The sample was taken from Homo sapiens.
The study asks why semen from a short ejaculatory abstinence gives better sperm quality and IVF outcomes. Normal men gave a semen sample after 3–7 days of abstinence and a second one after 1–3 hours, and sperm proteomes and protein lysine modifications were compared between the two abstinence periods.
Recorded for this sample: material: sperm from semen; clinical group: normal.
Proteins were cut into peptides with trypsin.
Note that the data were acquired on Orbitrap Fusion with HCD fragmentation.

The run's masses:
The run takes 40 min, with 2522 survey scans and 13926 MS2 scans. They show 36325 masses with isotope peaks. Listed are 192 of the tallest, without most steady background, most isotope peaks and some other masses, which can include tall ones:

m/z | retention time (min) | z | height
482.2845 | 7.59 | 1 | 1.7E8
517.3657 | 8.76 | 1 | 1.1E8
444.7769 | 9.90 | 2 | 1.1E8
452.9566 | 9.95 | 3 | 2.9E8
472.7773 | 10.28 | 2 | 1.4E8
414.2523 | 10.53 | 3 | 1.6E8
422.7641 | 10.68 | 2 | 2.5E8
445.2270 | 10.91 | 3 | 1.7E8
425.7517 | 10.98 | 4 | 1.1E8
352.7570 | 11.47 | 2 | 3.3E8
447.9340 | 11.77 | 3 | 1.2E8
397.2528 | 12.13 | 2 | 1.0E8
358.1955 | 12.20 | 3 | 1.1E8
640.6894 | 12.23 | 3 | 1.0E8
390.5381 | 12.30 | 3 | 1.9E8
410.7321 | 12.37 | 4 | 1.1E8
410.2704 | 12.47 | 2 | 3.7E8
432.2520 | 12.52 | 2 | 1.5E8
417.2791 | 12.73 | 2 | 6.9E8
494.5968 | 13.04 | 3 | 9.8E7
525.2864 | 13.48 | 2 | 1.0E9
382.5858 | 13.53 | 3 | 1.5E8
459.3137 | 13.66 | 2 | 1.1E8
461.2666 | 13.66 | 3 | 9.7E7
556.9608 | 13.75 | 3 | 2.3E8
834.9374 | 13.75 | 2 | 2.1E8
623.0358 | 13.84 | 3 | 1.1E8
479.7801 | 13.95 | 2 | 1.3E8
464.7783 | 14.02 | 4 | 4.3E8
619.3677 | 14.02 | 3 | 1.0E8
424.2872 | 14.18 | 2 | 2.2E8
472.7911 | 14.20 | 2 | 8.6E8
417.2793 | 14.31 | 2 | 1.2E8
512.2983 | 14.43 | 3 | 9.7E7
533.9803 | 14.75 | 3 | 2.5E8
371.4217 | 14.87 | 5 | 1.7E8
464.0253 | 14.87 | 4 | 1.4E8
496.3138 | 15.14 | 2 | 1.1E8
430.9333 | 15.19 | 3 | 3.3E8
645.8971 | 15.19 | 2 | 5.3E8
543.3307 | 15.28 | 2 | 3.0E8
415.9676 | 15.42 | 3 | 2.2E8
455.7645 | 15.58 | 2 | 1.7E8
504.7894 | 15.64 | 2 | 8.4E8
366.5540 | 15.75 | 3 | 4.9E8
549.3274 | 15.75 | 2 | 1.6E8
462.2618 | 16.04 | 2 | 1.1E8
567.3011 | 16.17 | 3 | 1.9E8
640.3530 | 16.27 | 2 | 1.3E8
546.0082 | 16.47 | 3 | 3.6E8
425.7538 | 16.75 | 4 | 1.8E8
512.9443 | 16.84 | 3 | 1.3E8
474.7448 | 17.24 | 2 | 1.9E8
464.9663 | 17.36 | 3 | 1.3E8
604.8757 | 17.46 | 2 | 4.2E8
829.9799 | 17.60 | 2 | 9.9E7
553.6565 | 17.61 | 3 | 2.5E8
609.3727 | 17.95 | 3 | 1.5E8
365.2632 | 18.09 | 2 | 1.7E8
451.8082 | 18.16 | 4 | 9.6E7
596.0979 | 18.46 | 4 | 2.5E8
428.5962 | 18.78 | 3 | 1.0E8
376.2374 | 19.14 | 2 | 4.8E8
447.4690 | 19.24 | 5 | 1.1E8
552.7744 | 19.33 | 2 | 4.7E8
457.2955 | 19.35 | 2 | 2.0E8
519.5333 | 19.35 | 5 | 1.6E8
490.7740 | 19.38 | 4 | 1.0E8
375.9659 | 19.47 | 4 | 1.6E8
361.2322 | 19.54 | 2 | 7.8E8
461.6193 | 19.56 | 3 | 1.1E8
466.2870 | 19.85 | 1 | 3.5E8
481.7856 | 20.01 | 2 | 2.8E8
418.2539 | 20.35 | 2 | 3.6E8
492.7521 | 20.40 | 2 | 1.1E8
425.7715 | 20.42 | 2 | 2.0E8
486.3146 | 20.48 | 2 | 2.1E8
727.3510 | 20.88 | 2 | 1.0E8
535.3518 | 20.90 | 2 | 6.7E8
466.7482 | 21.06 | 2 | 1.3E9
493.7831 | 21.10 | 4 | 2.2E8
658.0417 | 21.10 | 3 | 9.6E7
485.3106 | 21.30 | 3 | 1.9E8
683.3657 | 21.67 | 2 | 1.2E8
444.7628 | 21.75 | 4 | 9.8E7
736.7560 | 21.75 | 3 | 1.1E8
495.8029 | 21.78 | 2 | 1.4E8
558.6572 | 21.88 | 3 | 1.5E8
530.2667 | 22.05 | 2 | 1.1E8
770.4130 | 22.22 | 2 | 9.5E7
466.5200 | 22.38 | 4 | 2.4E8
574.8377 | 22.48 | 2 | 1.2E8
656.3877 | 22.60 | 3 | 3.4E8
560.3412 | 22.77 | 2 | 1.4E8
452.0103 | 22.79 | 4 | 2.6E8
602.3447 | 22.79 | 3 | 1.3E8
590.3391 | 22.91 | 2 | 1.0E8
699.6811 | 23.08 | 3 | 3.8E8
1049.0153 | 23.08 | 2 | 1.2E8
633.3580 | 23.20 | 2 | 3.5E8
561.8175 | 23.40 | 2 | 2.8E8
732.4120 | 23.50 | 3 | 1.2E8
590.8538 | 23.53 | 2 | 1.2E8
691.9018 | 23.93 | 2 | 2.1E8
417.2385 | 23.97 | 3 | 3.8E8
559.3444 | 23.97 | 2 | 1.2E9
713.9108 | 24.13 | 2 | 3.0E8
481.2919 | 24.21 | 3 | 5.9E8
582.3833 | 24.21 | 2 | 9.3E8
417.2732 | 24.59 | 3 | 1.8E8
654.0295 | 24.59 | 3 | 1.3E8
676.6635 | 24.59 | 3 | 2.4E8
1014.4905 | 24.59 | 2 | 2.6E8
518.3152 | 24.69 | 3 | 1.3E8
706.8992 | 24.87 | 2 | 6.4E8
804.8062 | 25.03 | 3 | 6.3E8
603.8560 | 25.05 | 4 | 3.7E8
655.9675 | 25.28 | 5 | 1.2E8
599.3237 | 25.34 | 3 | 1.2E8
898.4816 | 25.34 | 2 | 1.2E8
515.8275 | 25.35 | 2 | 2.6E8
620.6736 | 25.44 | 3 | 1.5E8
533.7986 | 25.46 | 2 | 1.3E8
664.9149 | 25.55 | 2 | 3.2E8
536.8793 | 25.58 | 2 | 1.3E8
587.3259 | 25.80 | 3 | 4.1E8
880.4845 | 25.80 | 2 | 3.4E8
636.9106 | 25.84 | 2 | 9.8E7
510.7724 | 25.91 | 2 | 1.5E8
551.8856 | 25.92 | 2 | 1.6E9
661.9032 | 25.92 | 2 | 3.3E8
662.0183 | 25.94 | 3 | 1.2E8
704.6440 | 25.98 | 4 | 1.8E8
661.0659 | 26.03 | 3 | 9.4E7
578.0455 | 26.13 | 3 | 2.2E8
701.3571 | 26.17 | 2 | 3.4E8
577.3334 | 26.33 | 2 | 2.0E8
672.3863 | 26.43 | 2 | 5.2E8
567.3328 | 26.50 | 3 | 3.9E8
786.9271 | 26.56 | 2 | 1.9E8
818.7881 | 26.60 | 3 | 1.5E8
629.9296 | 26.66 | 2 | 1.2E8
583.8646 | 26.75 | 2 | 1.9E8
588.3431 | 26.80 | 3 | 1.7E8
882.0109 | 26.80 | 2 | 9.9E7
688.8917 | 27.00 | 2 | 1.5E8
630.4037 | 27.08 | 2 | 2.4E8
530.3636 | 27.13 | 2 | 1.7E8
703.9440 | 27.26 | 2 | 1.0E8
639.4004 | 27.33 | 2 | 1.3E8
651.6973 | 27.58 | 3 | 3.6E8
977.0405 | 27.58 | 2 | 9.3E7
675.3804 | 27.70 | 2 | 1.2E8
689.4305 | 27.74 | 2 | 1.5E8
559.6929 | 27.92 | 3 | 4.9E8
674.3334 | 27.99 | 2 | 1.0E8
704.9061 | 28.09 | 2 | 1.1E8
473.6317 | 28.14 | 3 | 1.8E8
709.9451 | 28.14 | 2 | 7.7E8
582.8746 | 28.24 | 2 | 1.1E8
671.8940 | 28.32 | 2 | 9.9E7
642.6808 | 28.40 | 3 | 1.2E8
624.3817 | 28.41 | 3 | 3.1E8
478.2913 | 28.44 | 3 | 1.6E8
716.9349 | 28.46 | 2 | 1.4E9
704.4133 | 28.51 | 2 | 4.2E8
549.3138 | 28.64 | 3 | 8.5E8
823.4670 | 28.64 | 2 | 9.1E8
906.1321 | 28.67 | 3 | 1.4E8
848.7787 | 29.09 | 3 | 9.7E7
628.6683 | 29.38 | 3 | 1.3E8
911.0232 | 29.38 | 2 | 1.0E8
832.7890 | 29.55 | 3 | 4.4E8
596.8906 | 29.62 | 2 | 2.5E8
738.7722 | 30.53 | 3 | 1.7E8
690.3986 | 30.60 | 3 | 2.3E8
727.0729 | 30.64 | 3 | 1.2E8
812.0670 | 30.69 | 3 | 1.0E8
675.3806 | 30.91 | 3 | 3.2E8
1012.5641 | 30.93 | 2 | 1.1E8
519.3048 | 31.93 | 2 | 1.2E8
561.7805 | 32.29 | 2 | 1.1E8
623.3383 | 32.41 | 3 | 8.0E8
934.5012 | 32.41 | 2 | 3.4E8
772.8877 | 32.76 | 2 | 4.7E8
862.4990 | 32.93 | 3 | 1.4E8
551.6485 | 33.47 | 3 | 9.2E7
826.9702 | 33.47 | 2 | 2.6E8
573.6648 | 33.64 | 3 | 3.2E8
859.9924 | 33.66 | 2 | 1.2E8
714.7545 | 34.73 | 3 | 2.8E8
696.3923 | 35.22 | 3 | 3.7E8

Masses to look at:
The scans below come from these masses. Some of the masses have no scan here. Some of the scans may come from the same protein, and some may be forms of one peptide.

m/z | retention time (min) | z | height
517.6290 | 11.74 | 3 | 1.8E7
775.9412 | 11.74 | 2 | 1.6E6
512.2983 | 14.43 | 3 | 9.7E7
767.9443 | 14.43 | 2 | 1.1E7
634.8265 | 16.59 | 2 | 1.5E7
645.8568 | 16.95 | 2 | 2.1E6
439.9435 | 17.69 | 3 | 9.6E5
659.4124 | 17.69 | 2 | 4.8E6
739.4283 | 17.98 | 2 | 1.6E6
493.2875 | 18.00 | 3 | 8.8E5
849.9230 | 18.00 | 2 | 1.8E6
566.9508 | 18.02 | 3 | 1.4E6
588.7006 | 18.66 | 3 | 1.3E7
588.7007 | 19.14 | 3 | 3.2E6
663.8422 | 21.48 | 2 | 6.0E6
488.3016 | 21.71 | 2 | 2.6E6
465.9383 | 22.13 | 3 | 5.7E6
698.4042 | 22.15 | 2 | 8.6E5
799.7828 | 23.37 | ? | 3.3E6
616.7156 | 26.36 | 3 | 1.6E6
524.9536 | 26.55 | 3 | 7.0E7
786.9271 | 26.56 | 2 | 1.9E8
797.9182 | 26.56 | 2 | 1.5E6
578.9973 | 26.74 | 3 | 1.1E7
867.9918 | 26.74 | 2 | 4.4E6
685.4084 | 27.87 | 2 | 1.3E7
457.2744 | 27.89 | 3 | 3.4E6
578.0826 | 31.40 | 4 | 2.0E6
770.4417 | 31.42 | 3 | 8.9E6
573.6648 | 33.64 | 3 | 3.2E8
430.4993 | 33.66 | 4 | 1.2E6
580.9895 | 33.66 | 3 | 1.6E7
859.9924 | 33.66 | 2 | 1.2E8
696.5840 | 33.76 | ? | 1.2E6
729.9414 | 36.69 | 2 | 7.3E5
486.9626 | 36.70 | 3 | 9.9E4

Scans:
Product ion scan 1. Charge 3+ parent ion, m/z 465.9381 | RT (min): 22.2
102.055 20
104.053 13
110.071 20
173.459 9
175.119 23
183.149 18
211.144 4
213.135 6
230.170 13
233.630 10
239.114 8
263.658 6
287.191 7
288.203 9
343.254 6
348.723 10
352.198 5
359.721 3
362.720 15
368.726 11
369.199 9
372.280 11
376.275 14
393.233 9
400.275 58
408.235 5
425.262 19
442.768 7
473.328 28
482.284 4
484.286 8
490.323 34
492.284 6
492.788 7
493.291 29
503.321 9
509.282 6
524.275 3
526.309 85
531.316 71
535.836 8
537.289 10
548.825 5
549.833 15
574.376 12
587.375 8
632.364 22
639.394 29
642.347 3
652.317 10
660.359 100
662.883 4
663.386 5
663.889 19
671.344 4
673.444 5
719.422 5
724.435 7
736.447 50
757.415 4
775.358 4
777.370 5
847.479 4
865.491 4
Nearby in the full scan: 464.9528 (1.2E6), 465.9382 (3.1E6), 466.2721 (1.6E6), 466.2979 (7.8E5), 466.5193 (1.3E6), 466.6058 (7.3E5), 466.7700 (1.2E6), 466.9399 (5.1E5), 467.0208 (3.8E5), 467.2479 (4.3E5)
Peak identities: y1 +R (175.119), y2 +I (288.203), y3 +H (425.262), y3 2+ (213.135), y4 +T (526.309), y4 2+ (263.658), y5 +I (639.394), y6 +P (736.447), y6 2+ (368.726), y7 +E (865.491), b1 +(tmt)-G (287.191), b2 +L (400.275), b3 +M (531.316), b4 +E (660.359), b5 +P (757.415), y3-NH3 (408.235), y4-NH3 (509.282), y6-NH3 (719.422), y6-H2O 2+ (359.721), y7-H2O (847.479), b4-H2O (642.347), a2 (372.280), a3 (503.321), a4 (632.364), PI-CO internal (183.149), PI internal (211.144), TH internal (239.114), ITH internal (352.198), Imm-E (102.055), Imm-M (104.053), Imm-H (110.071), whole tag (230.170)
Candidate: (tmt)-GLMEPITHIR 0.99
From: MYCBP-associated protein (MYCBPAP, Q8TBZ2)

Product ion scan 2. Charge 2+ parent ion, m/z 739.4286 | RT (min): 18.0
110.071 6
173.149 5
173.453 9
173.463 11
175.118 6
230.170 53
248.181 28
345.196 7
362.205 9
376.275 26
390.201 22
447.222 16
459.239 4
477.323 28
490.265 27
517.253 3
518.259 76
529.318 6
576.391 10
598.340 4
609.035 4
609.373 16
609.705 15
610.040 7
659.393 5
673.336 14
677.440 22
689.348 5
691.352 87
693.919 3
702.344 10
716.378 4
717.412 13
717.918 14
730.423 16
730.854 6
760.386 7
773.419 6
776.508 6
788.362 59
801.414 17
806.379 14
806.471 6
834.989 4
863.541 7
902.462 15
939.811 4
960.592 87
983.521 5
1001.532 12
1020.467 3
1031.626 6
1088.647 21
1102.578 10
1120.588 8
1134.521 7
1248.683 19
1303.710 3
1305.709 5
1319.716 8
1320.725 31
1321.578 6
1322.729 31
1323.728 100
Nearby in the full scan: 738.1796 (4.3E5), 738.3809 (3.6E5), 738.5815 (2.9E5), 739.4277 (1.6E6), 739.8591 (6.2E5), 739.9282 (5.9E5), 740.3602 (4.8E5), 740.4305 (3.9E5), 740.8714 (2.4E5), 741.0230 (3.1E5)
Peak identities: y1 +K(tmt) (376.275), y2 +T (477.323), y3 +V (576.391), y4 +T (677.440), y5 +V (776.508), y6 +S (863.541), y7 +P (960.592), y8 +A (1031.626), y9 +G (1088.647), b1 +(tmt)-C(cam) (390.201), b2 +G (447.222), b3 +A (518.259), b5 +PS (702.344), b6 +V (801.414), b7 +T (902.462), b8 +V (1001.532), b9 +T (1102.578), b8-H2O (983.521), a1 (362.205), a3 (490.265), a6 (773.419), precursor-H2O 2+ (730.423), whole tag (230.170)
Candidate: (tmt)-C(cam)GAPSVTVTK(tmt) 0.99
From: Outer dense fiber protein 2 (ODF2, Q5BJF6)

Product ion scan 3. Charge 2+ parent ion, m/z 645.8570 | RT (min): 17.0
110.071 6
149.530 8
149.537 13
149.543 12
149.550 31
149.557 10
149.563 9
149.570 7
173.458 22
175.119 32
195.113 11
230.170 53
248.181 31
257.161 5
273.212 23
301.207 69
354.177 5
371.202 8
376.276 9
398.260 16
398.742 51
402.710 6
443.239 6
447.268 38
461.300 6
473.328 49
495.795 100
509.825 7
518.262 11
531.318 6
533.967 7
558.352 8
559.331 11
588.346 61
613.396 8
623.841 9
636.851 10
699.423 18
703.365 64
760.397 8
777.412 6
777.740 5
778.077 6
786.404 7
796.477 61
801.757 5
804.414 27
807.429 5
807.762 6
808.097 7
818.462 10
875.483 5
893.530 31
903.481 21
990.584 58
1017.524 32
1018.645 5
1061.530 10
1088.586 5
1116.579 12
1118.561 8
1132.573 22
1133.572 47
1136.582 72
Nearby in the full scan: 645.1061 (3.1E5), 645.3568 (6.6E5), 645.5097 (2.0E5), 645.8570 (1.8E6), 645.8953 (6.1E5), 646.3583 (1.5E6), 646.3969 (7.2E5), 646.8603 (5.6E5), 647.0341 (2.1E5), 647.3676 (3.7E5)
Peak identities: y1 +R (175.119), y7 (760.397), y8 2+ +K(tmt) (559.331), b2 +(ac)-MK(tmt) (531.318), b4 +GD (703.365), b5 +T (804.414), b5 2+ (402.710), b6 +V (903.481), b7 +N (1017.524), y2-NH3 (257.161), y3-NH3 (371.202), b5-H2O (786.404), b6-H2O 2+ (443.239), a6 (875.483), precursor-H2O 2+ (636.851), whole tag (230.170)
Candidate: (ac)-MK(tmt)GDTVNVR 0.99
From: Outer dense fiber protein 2 (ODF2, Q5BJF6)
Looks chimeric with: (tmt)-APPPPEPK(tmt) [z=2] - y1 (376.276), b2 (398.260), y2 (473.328), y4 (699.423), y5 (796.477), b6 (818.462), y6 (893.530), y7 (990.584)

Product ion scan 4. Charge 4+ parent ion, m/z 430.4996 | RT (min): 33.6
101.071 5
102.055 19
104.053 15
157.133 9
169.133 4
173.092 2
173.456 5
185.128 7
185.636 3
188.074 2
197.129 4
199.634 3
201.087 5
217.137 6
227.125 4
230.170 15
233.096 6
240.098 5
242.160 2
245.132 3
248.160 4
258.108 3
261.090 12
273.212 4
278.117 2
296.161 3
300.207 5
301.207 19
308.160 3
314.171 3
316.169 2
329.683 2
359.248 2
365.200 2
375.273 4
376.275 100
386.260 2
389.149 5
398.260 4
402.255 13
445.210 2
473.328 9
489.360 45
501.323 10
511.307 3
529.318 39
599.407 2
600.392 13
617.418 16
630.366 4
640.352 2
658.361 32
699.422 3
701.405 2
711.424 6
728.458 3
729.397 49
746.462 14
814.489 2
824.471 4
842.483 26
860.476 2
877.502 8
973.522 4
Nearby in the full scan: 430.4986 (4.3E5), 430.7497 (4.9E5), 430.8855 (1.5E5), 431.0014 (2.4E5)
Peak identities: y1 +K(tmt) (376.275), y2 +L (489.360), y3 +Q (617.418), y4 +E (746.462), y5 +M (877.502), b1 +(tmt)-A (301.207), b3 +EV (529.318), b4 +E (658.361), b5 +A (729.397), b6 +I (842.483), b7 +M (973.522), y1-NH3 (359.248), y3-H2O (599.407), y3-NH3 (600.392), y5-NH3 (860.476), b3-H2O (511.307), b4-H2O (640.352), b6-H2O (824.471), a1 (273.212), a2 (402.255), a3 (501.323), a4 (630.366), a5 (701.405), a6 (814.489), AI-CO internal (157.133), EA-CO internal (173.092), AI internal (185.128), EA internal (201.087), IM-CO internal (217.137), ME-CO internal (233.096), EQ-H2O internal (240.098), IM internal (245.132), EQ internal (258.108), ME internal (261.090), EAI-H2O internal (296.161), EAI internal (314.171), AIM internal (316.169), MEQ internal (389.149), EAIM internal (445.210), Imm-Q (101.071), Imm-E (102.055), Imm-M (104.053), whole tag (230.170)
Candidate: (tmt)-AEVEAIMEQLK(tmt) 0.99
From: Outer dense fiber protein 2 (ODF2, Q5BJF6)

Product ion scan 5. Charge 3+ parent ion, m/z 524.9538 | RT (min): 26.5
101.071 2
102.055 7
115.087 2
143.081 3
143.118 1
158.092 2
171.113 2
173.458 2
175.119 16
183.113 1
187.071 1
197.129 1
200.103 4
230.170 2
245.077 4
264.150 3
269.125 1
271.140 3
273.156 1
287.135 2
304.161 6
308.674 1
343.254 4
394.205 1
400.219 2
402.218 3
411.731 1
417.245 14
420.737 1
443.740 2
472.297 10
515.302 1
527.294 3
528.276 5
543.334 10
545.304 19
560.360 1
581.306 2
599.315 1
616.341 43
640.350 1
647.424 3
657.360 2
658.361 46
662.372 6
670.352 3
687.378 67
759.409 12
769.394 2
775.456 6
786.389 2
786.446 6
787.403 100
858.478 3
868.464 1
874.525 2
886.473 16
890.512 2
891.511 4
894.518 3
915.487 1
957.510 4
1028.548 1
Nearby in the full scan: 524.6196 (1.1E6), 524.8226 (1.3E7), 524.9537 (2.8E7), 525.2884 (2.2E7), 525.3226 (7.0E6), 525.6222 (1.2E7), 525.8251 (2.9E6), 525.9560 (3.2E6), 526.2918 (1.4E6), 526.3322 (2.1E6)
Peak identities: y1 +R (175.119), y2 +E (304.161), y3 +L (417.245), y4 +Q (545.304), y4 2+ (273.156), y5 +A (616.341), y5 2+ (308.674), y6 +A (687.378), y7 +V (786.446), y8 +E (915.487), b1 +(tmt)-L (343.254), b2 +E (472.297), b3 +A (543.334), b4 +D (658.361), b5 +E (787.403), b6 +V (886.473), b7 +A (957.510), b8 +A (1028.548), y1-NH3 (158.092), y2-NH3 (287.135), y3-NH3 (400.219), y4-H2O (527.294), y4-NH3 (528.276), y4-H2O 2+ (264.150), y5-NH3 (599.315), y6-NH3 (670.352), b4-H2O (640.350), b5-H2O (769.394), b6-H2O (868.464), a5 (759.409), a6 (858.478), AA-CO internal (115.087), AA internal (143.081), VA-CO internal (143.118), VA internal (171.113), AD internal (187.071), AQ internal (200.103), DE internal (245.077), AAQ internal (271.140), Imm-Q (101.071), Imm-E (102.055), whole tag (230.170)
Candidate: (tmt)-LEADEVAAQLER 0.99
From: Outer dense fiber protein 2 (ODF2, Q5BJF6)
Looks chimeric with: (tmt)-GDIFLVR [z=2] - b2 (402.218), b3 (515.302), y5 (647.424), b4 (662.372), b5 (775.456), b6 (874.525)

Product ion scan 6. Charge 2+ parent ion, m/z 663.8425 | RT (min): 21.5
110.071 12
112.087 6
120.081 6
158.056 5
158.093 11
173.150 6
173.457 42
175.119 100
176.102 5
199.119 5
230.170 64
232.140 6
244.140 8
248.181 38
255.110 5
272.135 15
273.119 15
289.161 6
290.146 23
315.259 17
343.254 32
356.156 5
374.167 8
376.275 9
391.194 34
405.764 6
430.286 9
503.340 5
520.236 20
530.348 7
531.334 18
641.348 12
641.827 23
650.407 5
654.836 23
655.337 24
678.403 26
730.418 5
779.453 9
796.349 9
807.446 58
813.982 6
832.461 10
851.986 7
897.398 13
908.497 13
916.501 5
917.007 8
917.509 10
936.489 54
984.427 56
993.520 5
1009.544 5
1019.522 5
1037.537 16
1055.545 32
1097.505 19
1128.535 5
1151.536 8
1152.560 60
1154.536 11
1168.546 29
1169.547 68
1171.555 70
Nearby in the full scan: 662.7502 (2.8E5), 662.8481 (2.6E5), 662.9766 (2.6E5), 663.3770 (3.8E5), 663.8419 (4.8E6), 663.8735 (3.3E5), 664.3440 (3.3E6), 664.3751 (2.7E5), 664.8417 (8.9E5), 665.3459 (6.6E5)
Peak identities: y1 +R (175.119), y2 +N(deam) (290.146), y3 +T (391.194), y4 +E (520.236), y6 +FE (796.349), y7 +T (897.398), y8 +S (984.427), b1 +(tmt)-L (343.254), b2 +S (430.286), b3 +T (531.334), b4 +F (678.403), b5 +E (807.446), b6 +E (936.489), b7 +T (1037.537), b8 +N(deam) (1152.560), y1-NH3 (158.093), y2-H2O (272.135), y2-NH3 (273.119), y3-NH3 (374.167), b7-H2O (1019.522), a1 (315.259), a3 (503.340), a4 (650.407), a5 (779.453), a6 (908.497), a7 (1009.544), precursor-H2O 2+ (654.836), Imm-R-NH3 (112.087), Imm-F (120.081), whole tag (230.170), precursor-H2O 2+ 13C (655.337)
Candidate: (tmt)-LSTFEETN(deam)R 0.99
From: Outer dense fiber protein 2 (ODF2, Q5BJF6)

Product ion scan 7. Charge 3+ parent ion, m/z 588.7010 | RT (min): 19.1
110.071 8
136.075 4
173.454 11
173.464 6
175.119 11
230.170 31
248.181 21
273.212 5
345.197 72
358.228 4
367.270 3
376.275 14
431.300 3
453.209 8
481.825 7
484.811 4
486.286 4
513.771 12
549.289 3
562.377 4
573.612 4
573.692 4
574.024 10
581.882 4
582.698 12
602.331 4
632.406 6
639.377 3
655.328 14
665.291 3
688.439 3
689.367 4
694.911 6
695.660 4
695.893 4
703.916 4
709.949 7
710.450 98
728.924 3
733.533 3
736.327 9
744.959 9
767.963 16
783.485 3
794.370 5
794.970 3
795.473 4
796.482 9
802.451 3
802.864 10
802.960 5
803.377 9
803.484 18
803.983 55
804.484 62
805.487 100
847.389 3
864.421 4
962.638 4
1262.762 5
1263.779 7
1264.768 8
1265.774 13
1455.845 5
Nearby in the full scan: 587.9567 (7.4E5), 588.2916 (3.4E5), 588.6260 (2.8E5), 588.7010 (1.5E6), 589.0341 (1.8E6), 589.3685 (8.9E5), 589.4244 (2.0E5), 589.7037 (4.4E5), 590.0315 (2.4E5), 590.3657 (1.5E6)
Peak identities: y1 +K(tmt) (376.275), y2 +K(tmt) (733.533), y2 2+ (367.270), y3 2+ +Q (431.300), y4 +T (962.638), y4 2+ (481.825), y6 2+ +SL (581.882), y7 2+ +T (632.406), y9 2+ +GV (710.450), b1 +(tmt)-N(deam) (345.197), b4 +GVT (602.331), b5 +S (689.367), b6 +L (802.451), b9 2+ +TQK(tmt) (694.911), precursor-H2O 3+ (582.698), whole tag (230.170)
Candidate: (tmt)-N(deam)GVTSLTQK(tmt)K(tmt) 0.99
From: Outer dense fiber protein 2 (ODF2, Q5BJF6)

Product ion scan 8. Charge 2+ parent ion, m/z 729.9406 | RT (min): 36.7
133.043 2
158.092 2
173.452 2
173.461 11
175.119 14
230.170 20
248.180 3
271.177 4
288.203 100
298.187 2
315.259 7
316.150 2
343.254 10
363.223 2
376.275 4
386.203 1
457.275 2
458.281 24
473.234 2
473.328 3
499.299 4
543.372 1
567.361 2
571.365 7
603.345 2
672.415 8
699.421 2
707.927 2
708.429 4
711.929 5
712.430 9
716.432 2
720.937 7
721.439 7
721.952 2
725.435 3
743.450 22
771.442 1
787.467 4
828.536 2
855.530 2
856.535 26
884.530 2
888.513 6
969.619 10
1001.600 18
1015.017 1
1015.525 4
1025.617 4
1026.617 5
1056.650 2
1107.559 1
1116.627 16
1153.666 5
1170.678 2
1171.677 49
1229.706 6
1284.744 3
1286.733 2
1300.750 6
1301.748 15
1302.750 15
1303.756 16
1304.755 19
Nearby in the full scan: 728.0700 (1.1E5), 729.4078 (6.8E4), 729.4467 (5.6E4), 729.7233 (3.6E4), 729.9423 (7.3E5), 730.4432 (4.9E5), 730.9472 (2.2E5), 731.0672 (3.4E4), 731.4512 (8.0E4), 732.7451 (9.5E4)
Peak identities: y1 +R (175.119), y2 +L (288.203), y5 +ISD (603.345), y6 +I (716.432), y7 +A (787.467), y8 +T (888.513), y9 +L (1001.600), y10 +D (1116.627), b1 +(tmt)-I (343.254), b2 +D (458.281), b3 +L (571.365), b4 +T (672.415), b5 +A (743.450), b6 +I (856.535), b7 +I (969.619), b8 +S (1056.650), b9 +D (1171.677), y1-NH3 (158.092), y2-NH3 (271.177), y3-NH3 (386.203), y4-NH3 (473.234), b5-H2O (725.435), b9-H2O (1153.666), a1 (315.259), a3 (543.372), a6 (828.536), precursor-H2O 2+ (720.937), ISD internal (316.150), whole tag (230.170), precursor-H2O 2+ 13C (721.439)
Candidate: (tmt)-IDLTAIISDLR 0.99
From: Outer dense fiber protein 2 (ODF2, Q5BJF6)

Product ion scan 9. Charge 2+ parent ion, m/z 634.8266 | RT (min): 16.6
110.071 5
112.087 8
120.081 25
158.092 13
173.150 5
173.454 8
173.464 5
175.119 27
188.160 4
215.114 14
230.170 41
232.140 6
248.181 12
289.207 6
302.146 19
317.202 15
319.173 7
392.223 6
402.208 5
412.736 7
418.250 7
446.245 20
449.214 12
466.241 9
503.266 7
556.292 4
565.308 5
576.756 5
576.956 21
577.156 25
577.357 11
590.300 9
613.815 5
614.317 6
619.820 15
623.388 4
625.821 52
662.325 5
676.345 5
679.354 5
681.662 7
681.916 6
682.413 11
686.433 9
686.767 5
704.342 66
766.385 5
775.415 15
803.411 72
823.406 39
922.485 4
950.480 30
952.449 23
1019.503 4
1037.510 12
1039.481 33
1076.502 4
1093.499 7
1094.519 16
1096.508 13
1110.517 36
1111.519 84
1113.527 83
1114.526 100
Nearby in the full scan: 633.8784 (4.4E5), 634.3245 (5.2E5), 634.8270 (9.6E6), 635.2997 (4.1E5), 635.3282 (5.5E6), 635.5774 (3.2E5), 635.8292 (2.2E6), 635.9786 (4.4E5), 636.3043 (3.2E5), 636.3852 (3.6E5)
Peak identities: y1 +R (175.119), y2 +G (232.140), y3 +S (319.173), y4 +F (466.241), y5 +V (565.308), y6 +N (679.354), y7 +S (766.385), y8 +G (823.406), y9 +E (952.449), b1 +(tmt)-S (317.202), b2 +E (446.245), b3 +G (503.266), b4 +S (590.300), b5 +N (704.342), b6 +V (803.411), b7 +F (950.480), b8 +S (1037.510), y1-NH3 (158.092), y2-NH3 (215.114), y3-NH3 (302.146), y4-NH3 (449.214), y6-NH3 (662.325), b8-H2O (1019.503), a1 (289.207), a2 (418.250), a5 (676.345), a6 (775.415), a7 (922.485), precursor-H2O 2+ (625.821), Imm-R-NH3 (112.087), Imm-F (120.081), whole tag (230.170)
Candidate: (tmt)-SEGSNVFSGR 0.99
From: Postacrosomal sheath WW domain-binding protein (WBP2NL, Q6ICG8)

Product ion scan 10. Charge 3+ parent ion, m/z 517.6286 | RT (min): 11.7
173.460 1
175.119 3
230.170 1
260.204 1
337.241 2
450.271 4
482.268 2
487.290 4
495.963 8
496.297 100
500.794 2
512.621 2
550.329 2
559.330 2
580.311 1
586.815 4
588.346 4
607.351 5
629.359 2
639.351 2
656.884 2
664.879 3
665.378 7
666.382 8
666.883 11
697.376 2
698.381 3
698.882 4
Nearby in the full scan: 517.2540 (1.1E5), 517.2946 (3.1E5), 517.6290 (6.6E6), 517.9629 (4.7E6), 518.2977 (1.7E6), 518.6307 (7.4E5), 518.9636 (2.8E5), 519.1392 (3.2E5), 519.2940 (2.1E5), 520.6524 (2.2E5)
Peak identities: y1 +R (175.119), y5 (588.346), y8 2+ +K(tmt)GD (559.330), b5 2+ (482.268), b8 2+ +TVN (639.351), y8-H2O 2+ (550.329), precursor-CH4SO 3+ (496.297), whole tag (230.170)
Candidate: (tmt)-GM(ox)K(tmt)GDTVNVR 0.90
From: Outer dense fiber protein 2 (ODF2, Q5BJF6)

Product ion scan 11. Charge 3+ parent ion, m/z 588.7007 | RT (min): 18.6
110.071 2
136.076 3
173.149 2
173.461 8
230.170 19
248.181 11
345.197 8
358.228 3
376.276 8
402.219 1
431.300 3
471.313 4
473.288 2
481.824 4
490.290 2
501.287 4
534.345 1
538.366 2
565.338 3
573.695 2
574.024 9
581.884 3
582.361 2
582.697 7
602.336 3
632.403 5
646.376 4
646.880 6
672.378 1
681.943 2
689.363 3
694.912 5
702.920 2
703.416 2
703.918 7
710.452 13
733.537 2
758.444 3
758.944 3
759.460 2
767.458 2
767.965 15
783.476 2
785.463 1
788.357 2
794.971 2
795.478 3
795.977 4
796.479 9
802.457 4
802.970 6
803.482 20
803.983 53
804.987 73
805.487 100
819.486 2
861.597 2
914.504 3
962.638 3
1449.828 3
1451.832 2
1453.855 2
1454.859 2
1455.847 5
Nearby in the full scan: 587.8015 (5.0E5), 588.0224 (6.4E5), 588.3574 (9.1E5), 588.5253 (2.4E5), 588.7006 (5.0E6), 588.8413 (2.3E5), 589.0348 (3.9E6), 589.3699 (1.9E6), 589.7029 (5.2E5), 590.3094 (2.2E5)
Same precursor as scan 7. The peaks in common include that scan's y1, y2, y3 2+, y4, y4 2+, y6 2+, y7 2+ and y9 2+.
Peak identities: y1 +K(tmt) (376.276), y2 +K(tmt) (733.537), y3 +Q (861.597), y3 2+ (431.300), y4 +T (962.638), y4 2+ (481.824), y5 2+ +L (538.366), y6 2+ +S (581.884), y7 2+ +T (632.403), y8 2+ +V (681.943), y9 2+ +G (710.452), b1 +(tmt)-N(deam) (345.197), b2 +G (402.219), b3 +V (501.287), b4 +T (602.336), b5 +S (689.363), b6 +L (802.457), b9 2+ +TQK(tmt) (694.912), a3 (473.288), precursor-H2O 3+ (582.697), whole tag (230.170)
Candidate: (tmt)-N(deam)GVTSLTQK(tmt)K(tmt) 0.99
From: Outer dense fiber protein 2 (ODF2, Q5BJF6)

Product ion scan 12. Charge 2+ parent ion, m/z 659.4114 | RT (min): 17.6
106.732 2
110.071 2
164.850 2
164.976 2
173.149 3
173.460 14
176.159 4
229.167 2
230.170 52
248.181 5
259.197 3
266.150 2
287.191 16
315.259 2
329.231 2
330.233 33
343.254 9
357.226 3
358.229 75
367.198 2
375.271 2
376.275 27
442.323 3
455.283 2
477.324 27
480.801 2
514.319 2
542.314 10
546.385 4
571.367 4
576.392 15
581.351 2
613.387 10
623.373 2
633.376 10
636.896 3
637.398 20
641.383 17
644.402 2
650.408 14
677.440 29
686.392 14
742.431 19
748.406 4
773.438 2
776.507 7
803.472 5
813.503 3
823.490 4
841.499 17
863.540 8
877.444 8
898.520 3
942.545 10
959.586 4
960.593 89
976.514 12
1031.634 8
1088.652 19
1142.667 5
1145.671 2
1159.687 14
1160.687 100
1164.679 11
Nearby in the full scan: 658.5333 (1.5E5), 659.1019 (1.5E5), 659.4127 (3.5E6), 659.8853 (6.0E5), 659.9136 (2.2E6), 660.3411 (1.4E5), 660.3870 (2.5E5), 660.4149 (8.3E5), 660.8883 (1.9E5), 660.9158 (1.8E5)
Compared with scan 2, the neutral mass is about 160.03 Da lighter. Shared peaks include that scan's y1, y2, y3, y4, y5, y6, y7 and y8. Shifted by that mass: that scan's b2 to 287.191 (b1 here), b3 to 358.229 (b2 here), b5 to 542.314 (b4 here), b6 to 641.383 (b5 here), b7 to 742.431 (b6 here).
Peak identities: y1 +K(tmt) (376.275), y2 +T (477.324), y3 +V (576.392), y4 +T (677.440), y5 +V (776.507), y6 +S (863.540), y7 +P (960.593), y7 2+ (480.801), y8 +A (1031.634), b1 +(tmt)-G (287.191), b2 +A (358.229), b3 +P (455.283), b4 +S (542.314), b5 +V (641.383), b6 +T (742.431), b7 +V (841.499), b8 +T (942.545), b5-H2O (623.373), b7-H2O (823.490), a1 (259.197), a2 (330.233), a4 (514.319), a5 (613.387), a7 (813.503), precursor-H2O 2+ (650.408), whole tag (230.170)
Candidate: (tmt)-GAPSVTVTK(tmt) 0.99
From: Outer dense fiber protein 2 (ODF2, Q5BJF6)

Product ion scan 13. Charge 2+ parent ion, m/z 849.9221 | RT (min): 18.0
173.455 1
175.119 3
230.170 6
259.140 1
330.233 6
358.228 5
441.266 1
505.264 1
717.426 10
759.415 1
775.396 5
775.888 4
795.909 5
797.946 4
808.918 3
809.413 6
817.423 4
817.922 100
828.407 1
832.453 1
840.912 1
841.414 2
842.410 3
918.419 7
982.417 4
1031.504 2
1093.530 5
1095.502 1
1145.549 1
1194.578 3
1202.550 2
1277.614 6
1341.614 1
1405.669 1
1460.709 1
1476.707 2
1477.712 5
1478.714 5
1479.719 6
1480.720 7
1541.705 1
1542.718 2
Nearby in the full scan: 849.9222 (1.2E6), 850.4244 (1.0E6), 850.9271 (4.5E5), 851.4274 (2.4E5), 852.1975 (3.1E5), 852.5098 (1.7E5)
Peak identities: y1 +R (175.119), y6 (717.426), y7 +D (832.453), y9 +C(cam)T (1093.530), y10 +T (1194.578), y11 +M(ox) (1341.614), b1 +(tmt)-Q (358.228), b2 +M(ox) (505.264), b6 (982.417), b7 +I (1095.502), y2-NH3 (259.140), y11-CH4SO (1277.614), b2-CH4SO (441.266), b6-CH4SO (918.419), b7-CH4SO (1031.504), b8-CH4SO (1145.549), b10-H2O (1405.669), a1 (330.233), precursor-CH4SO 2+ (817.922), precursor-H2O 2+ (840.912), precursor-NH3 2+ (841.414), whole tag (230.170)
Candidate: (tmt)-QM(ox)TC(cam)TDINTLTR 0.99
From: Outer dense fiber protein 2 (ODF2, Q5BJF6)

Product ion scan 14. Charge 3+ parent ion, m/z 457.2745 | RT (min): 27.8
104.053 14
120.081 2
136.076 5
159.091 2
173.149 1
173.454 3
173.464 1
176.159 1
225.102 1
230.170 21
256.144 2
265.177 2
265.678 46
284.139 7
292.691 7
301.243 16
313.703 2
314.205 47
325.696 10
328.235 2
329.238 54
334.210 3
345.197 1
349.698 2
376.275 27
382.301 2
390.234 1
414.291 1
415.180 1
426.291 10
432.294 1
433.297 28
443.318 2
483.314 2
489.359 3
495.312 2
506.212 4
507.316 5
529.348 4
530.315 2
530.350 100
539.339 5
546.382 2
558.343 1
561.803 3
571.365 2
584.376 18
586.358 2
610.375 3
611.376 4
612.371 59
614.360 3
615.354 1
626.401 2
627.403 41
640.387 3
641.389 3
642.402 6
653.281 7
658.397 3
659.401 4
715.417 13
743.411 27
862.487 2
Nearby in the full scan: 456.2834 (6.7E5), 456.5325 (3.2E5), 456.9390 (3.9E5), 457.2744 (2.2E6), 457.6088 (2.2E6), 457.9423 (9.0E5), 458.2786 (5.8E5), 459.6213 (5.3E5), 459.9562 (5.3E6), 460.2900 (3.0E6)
Peak identities: y1 +K(tmt) (376.275), y2 +G (433.297), y3 +P (530.350), y3 2+ (265.678), y4 +P (627.403), y4 2+ (314.205), b1 +(tmt)-V (329.238), b2 +P (426.291), b3 +W (612.371), b4 +M (743.411), y4-NH3 (610.375), a1 (301.243), a3 (584.376), a4 (715.417), PW-CO internal (256.144), PW internal (284.139), PWM internal (415.180), Imm-M (104.053), Imm-W (159.091), whole tag (230.170)
Candidate: (tmt)-VPWMPPGK(tmt) 0.99
From: Outer dense fiber protein 2 (ODF2, Q5BJF6)

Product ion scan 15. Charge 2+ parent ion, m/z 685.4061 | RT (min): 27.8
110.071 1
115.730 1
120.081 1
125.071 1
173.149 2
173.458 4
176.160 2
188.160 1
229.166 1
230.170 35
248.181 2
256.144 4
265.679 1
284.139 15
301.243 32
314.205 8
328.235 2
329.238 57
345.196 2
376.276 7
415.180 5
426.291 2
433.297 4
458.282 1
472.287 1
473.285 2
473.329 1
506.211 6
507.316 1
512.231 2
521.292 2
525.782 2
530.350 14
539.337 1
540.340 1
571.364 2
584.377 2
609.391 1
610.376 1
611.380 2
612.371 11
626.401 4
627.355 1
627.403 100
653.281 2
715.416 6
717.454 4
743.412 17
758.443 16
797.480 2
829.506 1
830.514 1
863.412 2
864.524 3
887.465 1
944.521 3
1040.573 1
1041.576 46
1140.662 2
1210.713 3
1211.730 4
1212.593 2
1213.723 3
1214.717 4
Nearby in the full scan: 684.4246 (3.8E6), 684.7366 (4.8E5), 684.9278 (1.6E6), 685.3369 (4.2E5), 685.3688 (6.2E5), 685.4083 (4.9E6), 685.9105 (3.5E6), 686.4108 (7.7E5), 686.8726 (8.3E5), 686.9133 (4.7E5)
Same neutral mass as scan 14, at another charge and at about the same time. Shared peaks include that scan's b2, b3, b4, y1, y2, y3, y4 and y4 2+.
Peak identities: y1 +K(tmt) (376.276), y2 +G (433.297), y3 +P (530.350), y4 +P (627.403), y4 2+ (314.205), y5 +M (758.443), y6 +W (944.521), y7 +P (1041.576), y7 2+ (521.292), b1 +(tmt)-V (329.238), b2 +P (426.291), b3 +W (612.371), b4 +M (743.412), y4-H2O (609.391), y4-NH3 (610.376), a1 (301.243), a3 (584.377), a4 (715.416), PW-CO internal (256.144), PW internal (284.139), PWM internal (415.180), PWMP internal (512.231), whole tag (230.170)
Candidate: (tmt)-VPWMPPGK(tmt) 0.99
From: Outer dense fiber protein 2 (ODF2, Q5BJF6)

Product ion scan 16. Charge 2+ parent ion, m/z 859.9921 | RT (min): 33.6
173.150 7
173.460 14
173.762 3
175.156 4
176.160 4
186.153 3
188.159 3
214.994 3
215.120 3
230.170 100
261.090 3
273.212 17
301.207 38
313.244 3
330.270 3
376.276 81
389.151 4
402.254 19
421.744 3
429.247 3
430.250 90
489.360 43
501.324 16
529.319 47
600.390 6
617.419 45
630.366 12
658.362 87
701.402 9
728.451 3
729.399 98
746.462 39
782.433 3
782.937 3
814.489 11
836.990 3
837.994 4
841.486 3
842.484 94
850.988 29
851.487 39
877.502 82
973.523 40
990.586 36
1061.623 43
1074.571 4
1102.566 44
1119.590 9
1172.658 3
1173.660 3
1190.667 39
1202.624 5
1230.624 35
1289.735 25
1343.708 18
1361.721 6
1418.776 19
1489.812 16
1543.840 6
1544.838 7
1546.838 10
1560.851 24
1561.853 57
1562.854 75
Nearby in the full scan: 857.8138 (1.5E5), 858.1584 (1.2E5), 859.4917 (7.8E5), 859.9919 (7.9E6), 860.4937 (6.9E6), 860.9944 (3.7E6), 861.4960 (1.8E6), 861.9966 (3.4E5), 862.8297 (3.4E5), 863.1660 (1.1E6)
Same neutral mass as scan 4, in a different charge state and at about the same time. The peaks in common include scan 4's b5, b6, b7, y1, y2, y3, y4 and y5.
Peak identities: y1 +K(tmt) (376.276), y2 +L (489.360), y3 +Q (617.419), y4 +E (746.462), y5 +M (877.502), y6 +I (990.586), y7 +A (1061.623), y8 +E (1190.667), y9 +V (1289.735), y10 +E (1418.776), b1 +(tmt)-A (301.207), b2 +E (430.250), b3 +V (529.319), b4 +E (658.362), b5 +A (729.399), b6 +I (842.484), b7 +M (973.523), b8 +E (1102.566), b9 +Q (1230.624), b10 +L (1343.708), y3-NH3 (600.390), y4-H2O (728.451), y8-H2O (1172.658), a1 (273.212), a2 (402.254), a3 (501.324), a4 (630.366), a5 (701.402), a6 (814.489), a8 (1074.571), a9 (1202.624), precursor-H2O 2+ (850.988), precursor-NH3 2+ (851.487), ME internal (261.090), MEQ internal (389.151), whole tag (230.170), y8-H2O 13C (1173.660)
Candidate: (tmt)-AEVEAIMEQLK(tmt) 0.99
From: Outer dense fiber protein 2 (ODF2, Q5BJF6)

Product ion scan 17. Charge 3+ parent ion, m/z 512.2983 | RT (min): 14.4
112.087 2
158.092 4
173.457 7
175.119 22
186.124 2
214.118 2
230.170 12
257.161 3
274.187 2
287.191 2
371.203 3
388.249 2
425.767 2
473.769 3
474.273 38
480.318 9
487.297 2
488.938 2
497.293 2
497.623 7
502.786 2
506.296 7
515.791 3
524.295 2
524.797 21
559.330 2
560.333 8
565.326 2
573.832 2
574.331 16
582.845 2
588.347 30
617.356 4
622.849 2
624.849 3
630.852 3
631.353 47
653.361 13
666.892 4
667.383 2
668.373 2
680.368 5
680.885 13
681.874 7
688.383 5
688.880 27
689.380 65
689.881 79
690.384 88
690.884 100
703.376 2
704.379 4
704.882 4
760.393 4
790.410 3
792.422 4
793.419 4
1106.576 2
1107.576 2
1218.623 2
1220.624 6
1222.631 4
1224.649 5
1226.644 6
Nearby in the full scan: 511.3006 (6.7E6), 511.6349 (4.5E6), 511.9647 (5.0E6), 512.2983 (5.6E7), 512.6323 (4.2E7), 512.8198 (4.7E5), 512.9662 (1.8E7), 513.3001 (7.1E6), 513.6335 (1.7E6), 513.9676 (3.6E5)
Relative to scan 10, the neutral mass is about 15.99 Da lighter. The peaks in common include scan 10's y1, y5 and y8 2+. Shifted by that mass, divided by the ion's charge: scan 10's b5 2+ to 474.273, b8 2+ to 631.353.
Peak identities: y1 +R (175.119), y2 +V (274.187), y4 +VN (487.297), y5 +T (588.347), y6 +D (703.376), y7 +G (760.393), y8 2+ +K(tmt) (559.330), y9 2+ +M (624.849), b1 +(tmt)-G (287.191), b3 2+ +MK(tmt) (388.249), b5 2+ +GD (474.273), b6 2+ +T (524.797), b7 2+ +V (574.331), b8 2+ +N (631.353), b9 2+ +V (680.885), y1-NH3 (158.092), y2-NH3 (257.161), y3-NH3 (371.203), b6-H2O 2+ (515.791), b7-H2O 2+ (565.326), precursor-H2O 3+ (506.296), Imm-R-NH3 (112.087), whole tag (230.170)
Candidate: (tmt)-GMK(tmt)GDTVNVR 0.99
From: Outer dense fiber protein 2 (ODF2, Q5BJF6)

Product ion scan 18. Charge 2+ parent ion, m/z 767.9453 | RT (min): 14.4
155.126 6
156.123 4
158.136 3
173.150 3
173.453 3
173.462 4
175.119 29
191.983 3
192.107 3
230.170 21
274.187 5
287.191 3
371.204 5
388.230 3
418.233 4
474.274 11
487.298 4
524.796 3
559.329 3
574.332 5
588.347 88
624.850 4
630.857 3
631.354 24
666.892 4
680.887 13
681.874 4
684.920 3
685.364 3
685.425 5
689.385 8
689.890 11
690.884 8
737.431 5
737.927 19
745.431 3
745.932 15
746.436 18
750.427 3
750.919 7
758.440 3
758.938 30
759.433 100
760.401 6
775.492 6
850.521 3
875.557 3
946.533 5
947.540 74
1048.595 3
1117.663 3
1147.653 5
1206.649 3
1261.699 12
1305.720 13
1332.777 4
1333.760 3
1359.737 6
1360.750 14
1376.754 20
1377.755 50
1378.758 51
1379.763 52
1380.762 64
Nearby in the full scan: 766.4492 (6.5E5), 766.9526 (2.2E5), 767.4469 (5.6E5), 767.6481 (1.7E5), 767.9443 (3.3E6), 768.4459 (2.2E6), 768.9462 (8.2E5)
The same neutral mass as scan 17, at another charge and at about the same time. Shared peaks include scan 17's b9 2+, y1, y2, y4, y5, y7, y8 2+ and y9 2+.
Peak identities: y1 +R (175.119), y2 +V (274.187), y3 +N (388.230), y4 +V (487.298), y5 +T (588.347), y7 +GD (760.401), y8 +K(tmt) (1117.663), y8 2+ (559.329), y9 2+ +M (624.850), b1 +(tmt)-G (287.191), b2 +M (418.233), b3 +K(tmt) (775.492), b5 +GD (947.540), b5 2+ (474.274), b6 +T (1048.595), b6 2+ (524.796), b7 +V (1147.653), b7 2+ (574.332), b8 +N (1261.699), b8 2+ (631.354), b9 2+ +V (680.887), y3-NH3 (371.204), y6-H2O (685.364), precursor-H2O 2+ (758.938), precursor-NH3 2+ (759.433), whole tag (230.170)
Candidate: (tmt)-GMK(tmt)GDTVNVR 0.99
From: Outer dense fiber protein 2 (ODF2, Q5BJF6)

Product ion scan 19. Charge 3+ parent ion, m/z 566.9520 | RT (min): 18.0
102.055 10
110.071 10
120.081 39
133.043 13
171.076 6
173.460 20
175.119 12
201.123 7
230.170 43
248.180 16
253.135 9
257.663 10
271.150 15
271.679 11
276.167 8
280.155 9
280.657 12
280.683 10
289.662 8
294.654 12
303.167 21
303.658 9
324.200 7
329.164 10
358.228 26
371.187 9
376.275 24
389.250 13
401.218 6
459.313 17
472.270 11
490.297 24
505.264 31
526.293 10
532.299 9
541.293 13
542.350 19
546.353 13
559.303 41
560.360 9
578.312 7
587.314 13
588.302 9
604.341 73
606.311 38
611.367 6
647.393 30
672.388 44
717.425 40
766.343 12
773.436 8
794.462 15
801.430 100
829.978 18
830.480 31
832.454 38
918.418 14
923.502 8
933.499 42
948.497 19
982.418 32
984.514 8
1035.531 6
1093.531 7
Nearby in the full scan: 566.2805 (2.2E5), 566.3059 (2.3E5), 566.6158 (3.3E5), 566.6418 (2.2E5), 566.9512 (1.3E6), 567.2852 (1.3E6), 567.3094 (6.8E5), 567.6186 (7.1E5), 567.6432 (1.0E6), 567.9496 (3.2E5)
Same neutral mass as scan 13, in a different charge state and at about the same time. Shared peaks include scan 13's b1, b2, b6, y1, y6, y7 and y9.
Peak identities: y1 +R (175.119), y2 +T (276.167), y3 +L (389.250), y4 +T (490.297), y5 +N (604.341), y6 +I (717.425), y7 +D (832.454), y8 +T (933.499), y9 +C(cam) (1093.531), b1 +(tmt)-Q (358.228), b2 +M(ox) (505.264), b3 +T (606.311), b4 +C(cam) (766.343), b6 +TD (982.418), y5-NH3 (587.314), b3-H2O (588.302), b6-CH4SO (918.418), a3 (578.312), Imm-C(cam) (133.043), whole tag (230.170)
Candidate: (tmt)-QM(ox)TC(cam)TDINTLTR 0.99
From: Outer dense fiber protein 2 (ODF2, Q5BJF6)

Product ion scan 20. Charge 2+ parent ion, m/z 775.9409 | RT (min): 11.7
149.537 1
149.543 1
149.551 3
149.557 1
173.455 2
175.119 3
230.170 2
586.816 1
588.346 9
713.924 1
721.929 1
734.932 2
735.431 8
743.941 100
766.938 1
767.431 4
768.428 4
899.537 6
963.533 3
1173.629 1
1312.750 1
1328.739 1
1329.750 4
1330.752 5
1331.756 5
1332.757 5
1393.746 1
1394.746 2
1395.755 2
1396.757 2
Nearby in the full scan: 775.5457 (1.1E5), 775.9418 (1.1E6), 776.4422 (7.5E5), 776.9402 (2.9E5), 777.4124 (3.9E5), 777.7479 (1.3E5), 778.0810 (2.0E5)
Compared with scan 18, the neutral mass is about 15.99 Da heavier. Recurring here: scan 18's y1 and y5. Moved by the same mass: scan 18's b5 to 963.533.
Peak identities: y1 +R (175.119), y5 (588.346), b5 (963.533), b5-CH4SO (899.537), precursor-CH4SO 2+ (743.941), precursor-H2O 2+ (766.938), precursor-NH3 2+ (767.431), whole tag (230.170)
Candidate: (tmt)-GM(ox)K(tmt)GDTVNVR 0.60
From: Outer dense fiber protein 2 (ODF2, Q5BJF6), if the peptide is right

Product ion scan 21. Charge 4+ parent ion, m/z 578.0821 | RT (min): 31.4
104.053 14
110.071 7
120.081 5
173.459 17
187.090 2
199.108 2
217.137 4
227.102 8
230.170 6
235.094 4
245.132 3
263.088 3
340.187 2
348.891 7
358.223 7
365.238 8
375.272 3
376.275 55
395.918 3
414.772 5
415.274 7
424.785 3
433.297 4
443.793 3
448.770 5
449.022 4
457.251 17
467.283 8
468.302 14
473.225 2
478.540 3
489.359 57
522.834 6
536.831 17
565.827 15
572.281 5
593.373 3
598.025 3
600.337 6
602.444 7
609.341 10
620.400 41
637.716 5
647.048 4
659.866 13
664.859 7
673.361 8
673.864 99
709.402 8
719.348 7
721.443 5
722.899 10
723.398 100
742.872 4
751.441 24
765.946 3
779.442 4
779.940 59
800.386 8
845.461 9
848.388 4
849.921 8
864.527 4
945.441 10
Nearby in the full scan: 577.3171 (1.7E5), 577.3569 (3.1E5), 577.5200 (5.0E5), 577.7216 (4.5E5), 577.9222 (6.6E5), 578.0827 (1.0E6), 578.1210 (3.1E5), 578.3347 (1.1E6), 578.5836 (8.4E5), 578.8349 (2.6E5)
Peak identities: y1 +K(tmt) (376.275), y2 +I (489.359), y3 +M (620.400), y4 +M (751.441), y5 +L (864.527), b4 2+ (443.793), b6 2+ +ED (565.827), b7 2+ +S (609.341), b8 2+ +E (673.864), b9 2+ +V (723.398), b10 2+ +L (779.940), b11 2+ +M (845.461), b7-H2O 2+ (600.337), b8-H2O 2+ (664.859), LM-CO internal (217.137), MM-CO internal (235.094), LM internal (245.132), MM internal (263.088), Imm-M (104.053), whole tag (230.170)
Candidate: (tmt)-GK(tmt)IEEDSEVLMMIK(tmt) 0.99
From: Protein CutA (CUTA, O60888)

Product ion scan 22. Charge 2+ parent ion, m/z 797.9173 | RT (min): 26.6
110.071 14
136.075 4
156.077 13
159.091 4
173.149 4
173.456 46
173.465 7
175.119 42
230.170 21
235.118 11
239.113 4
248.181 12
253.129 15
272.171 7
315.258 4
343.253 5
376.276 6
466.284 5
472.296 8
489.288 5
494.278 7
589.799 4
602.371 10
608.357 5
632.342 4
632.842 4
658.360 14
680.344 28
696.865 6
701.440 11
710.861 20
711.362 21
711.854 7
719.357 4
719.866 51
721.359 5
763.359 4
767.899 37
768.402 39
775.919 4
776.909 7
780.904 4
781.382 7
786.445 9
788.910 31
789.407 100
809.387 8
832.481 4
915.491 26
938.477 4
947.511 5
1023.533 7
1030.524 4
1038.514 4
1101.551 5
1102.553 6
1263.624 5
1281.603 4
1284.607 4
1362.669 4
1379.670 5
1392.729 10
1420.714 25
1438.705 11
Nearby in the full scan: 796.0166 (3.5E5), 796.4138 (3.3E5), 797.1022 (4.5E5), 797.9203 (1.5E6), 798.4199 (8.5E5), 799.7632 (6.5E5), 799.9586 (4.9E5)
Compared with scan 5, this peptide measures about 21.98 Da heavier. The peaks in common include that scan's b1, y1, y7 and y8. Moved by the same mass: that scan's b2 to 494.278, b4 to 680.344, b5 to 809.387.
Peak identities: y1 +R (175.119), y7 (786.445), y8 +E (915.491), y9 +D (1030.524), y10 +A (1101.551), b1 +(tmt)-L (343.253), b2 +E(na) (494.278), b4 +AD (680.344), b5 +E (809.387), b11 (1420.714), a1 (315.258), a2 (466.284), precursor-H2O 2+ (788.910), precursor-NH3 2+ (789.407), whole tag (230.170), y10 13C (1102.553)
Candidate: (tmt)-LEADEVAAQLER with a sodium ion in place of a proton (+21.982 Da); the site is not settled 0.90
From: Outer dense fiber protein 2 (ODF2, Q5BJF6)

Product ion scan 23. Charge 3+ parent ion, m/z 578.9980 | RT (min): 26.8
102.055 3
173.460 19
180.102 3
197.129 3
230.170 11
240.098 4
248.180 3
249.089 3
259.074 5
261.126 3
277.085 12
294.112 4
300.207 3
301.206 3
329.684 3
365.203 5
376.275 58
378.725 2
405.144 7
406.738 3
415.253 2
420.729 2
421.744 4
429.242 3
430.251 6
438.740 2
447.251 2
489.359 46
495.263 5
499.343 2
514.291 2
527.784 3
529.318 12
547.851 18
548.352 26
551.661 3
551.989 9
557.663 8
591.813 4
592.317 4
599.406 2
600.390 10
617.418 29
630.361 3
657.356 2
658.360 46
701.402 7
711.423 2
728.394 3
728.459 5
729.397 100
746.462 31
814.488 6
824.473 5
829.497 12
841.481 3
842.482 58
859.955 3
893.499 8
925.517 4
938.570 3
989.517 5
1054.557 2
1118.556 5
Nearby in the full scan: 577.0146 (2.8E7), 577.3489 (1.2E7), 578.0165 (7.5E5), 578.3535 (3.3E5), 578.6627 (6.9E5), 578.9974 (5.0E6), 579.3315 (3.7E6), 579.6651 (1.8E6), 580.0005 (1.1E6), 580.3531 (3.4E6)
Compared with scan 16, this peptide measures about 16.00 Da heavier. The peaks in common include scan 16's b3, b4, b5, b6, y1, y2, y3 and y4. Shifted by that mass: scan 16's b7 to 989.517, b8 to 1118.556, y5 to 893.499.
Peak identities: y1 +K(tmt) (376.275), y2 +L (489.359), y3 +Q (617.418), y4 +E (746.462), y5 +M(ox) (893.499), y5 2+ (447.251), b1 +(tmt)-A (301.206), b2 +E (430.251), b3 +V (529.318), b4 +E (658.360), b5 +A (729.397), b6 +I (842.482), b7 +M(ox) (989.517), b8 +E (1118.556), y3-H2O (599.406), y3-NH3 (600.390), y5-CH4SO (829.497), y5-CH4SO 2+ (415.253), y5-NH3 2+ (438.740), b6-H2O (824.473), b7-CH4SO (925.517), b8-CH4SO (1054.557), a4 (630.361), a5 (701.402), a6 (814.488), precursor-CH4SO 3+ (557.663), M(ox)E-CO internal (249.089), M(ox)E-H2O internal (259.074), IM(ox) internal (261.126), M(ox)E internal (277.085), M(ox)EQ internal (405.144), Imm-E (102.055), whole tag (230.170)
Candidate: (tmt)-AEVEAIM(ox)EQLK(tmt) 0.99
From: Outer dense fiber protein 2 (ODF2, Q5BJF6)

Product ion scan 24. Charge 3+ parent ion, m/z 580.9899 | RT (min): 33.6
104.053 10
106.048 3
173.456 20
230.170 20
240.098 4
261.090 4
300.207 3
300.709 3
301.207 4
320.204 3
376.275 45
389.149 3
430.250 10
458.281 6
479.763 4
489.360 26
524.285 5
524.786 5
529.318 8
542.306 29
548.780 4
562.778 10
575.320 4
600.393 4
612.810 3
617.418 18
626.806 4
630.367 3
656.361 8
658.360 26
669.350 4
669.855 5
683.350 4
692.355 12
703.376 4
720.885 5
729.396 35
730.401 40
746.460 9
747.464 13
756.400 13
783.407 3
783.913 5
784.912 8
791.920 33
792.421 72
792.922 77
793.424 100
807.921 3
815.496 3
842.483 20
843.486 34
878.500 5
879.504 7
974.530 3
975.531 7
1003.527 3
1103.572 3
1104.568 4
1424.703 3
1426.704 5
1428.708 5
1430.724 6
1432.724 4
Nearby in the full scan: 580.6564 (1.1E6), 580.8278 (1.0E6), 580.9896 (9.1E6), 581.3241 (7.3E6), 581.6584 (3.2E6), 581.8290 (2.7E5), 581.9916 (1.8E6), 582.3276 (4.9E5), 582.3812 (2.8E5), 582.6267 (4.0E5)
Relative to scan 16, the neutral mass is about 21.98 Da heavier. The peaks in common include scan 16's b2, b3, b4, b5, b6, y1, y2 and y3.
Peak identities: y1 +K(tmt) (376.275), y2 +L (489.360), y3 +Q (617.418), y7 2+ (542.306), y9 2+ +VE (656.361), y10 2+ +E (720.885), b1 +(tmt)-A (301.207), b2 +E (430.250), b3 +V (529.318), b4 +E (658.360), b5 +A (729.396), b6 +I (842.483), y3-NH3 (600.393), a4 (630.367), precursor-NH3 3+ (575.320), Imm-M (104.053), whole tag (230.170)
Candidate: (tmt)-AEVEAIMEQLK(tmt) + a sodium ion in place of a proton (+21.982 Da) (site open) 0.90
From: Outer dense fiber protein 2 (ODF2, Q5BJF6)

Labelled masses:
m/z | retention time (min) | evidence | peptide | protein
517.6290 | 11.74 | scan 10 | (tmt)-GM(ox)K(tmt)GDTVNVR | ODF2
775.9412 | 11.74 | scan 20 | (tmt)-GM(ox)K(tmt)GDTVNVR (uncertain) | ODF2, if the peptide is right
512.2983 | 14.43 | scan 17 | (tmt)-GMK(tmt)GDTVNVR | ODF2
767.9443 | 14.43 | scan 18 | (tmt)-GMK(tmt)GDTVNVR | ODF2
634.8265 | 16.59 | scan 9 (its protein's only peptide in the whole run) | (tmt)-SEGSNVFSGR | WBP2NL (rests on one peptide)
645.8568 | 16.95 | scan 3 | (ac)-MK(tmt)GDTVNVR | ODF2
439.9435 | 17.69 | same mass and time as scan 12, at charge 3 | (tmt)-GAPSVTVTK(tmt) | ODF2
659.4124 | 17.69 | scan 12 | (tmt)-GAPSVTVTK(tmt) | ODF2
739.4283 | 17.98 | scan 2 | (tmt)-C(cam)GAPSVTVTK(tmt) | ODF2
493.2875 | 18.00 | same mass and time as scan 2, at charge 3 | (tmt)-C(cam)GAPSVTVTK(tmt) | ODF2
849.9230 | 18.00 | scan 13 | (tmt)-QM(ox)TC(cam)TDINTLTR | ODF2
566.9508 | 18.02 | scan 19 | (tmt)-QM(ox)TC(cam)TDINTLTR | ODF2
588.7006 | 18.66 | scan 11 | (tmt)-N(deam)GVTSLTQK(tmt)K(tmt) | ODF2
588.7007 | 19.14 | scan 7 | (tmt)-N(deam)GVTSLTQK(tmt)K(tmt) | ODF2
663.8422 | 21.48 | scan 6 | (tmt)-LSTFEETN(deam)R | ODF2
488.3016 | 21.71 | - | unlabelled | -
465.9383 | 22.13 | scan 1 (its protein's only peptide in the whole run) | (tmt)-GLMEPITHIR | MYCBPAP (rests on one peptide)
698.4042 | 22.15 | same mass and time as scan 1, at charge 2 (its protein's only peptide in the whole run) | (tmt)-GLMEPITHIR | MYCBPAP (rests on one peptide)
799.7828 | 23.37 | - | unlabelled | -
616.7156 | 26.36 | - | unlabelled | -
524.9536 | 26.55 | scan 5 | (tmt)-LEADEVAAQLER | ODF2
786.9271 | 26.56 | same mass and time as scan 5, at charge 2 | (tmt)-LEADEVAAQLER | ODF2
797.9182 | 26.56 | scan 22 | (tmt)-LEADEVAAQLER with a sodium ion in place of a proton (+21.982 Da) (unlocalised) | ODF2
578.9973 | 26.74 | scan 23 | (tmt)-AEVEAIM(ox)EQLK(tmt) | ODF2
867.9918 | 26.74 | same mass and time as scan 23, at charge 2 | (tmt)-AEVEAIM(ox)EQLK(tmt) | ODF2
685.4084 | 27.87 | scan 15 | (tmt)-VPWMPPGK(tmt) | ODF2
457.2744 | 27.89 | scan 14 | (tmt)-VPWMPPGK(tmt) | ODF2
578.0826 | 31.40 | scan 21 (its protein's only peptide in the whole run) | (tmt)-GK(tmt)IEEDSEVLMMIK(tmt) | CUTA (rests on one peptide)
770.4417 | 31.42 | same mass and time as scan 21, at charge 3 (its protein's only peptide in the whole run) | (tmt)-GK(tmt)IEEDSEVLMMIK(tmt) | CUTA (rests on one peptide)
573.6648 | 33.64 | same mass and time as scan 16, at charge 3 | (tmt)-AEVEAIMEQLK(tmt) | ODF2
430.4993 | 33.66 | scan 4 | (tmt)-AEVEAIMEQLK(tmt) | ODF2
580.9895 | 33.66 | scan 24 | (tmt)-AEVEAIMEQLK(tmt) and a sodium ion in place of a proton (+21.982 Da), position not fixed by the fragments | ODF2
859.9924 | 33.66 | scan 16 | (tmt)-AEVEAIMEQLK(tmt) | ODF2
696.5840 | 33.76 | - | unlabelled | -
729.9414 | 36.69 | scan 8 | (tmt)-IDLTAIISDLR | ODF2
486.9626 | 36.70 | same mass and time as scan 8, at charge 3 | (tmt)-IDLTAIISDLR | ODF2

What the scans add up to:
- Scans 2, 3, 4, 5, 6, 7, 8, 10, 11, 12, 13, 14, 15, 16, 17, 18, 19, 22, 23 and 24: 11 peptides of Outer dense fiber protein 2 (ODF2, Q5BJF6). These scans cover residues 18-27, 33-42, 47-56, 65-72, 240-251, 260-268, 379-389, 555-566 and 625-635 of its 829 residues. Scan 20 may belong here too.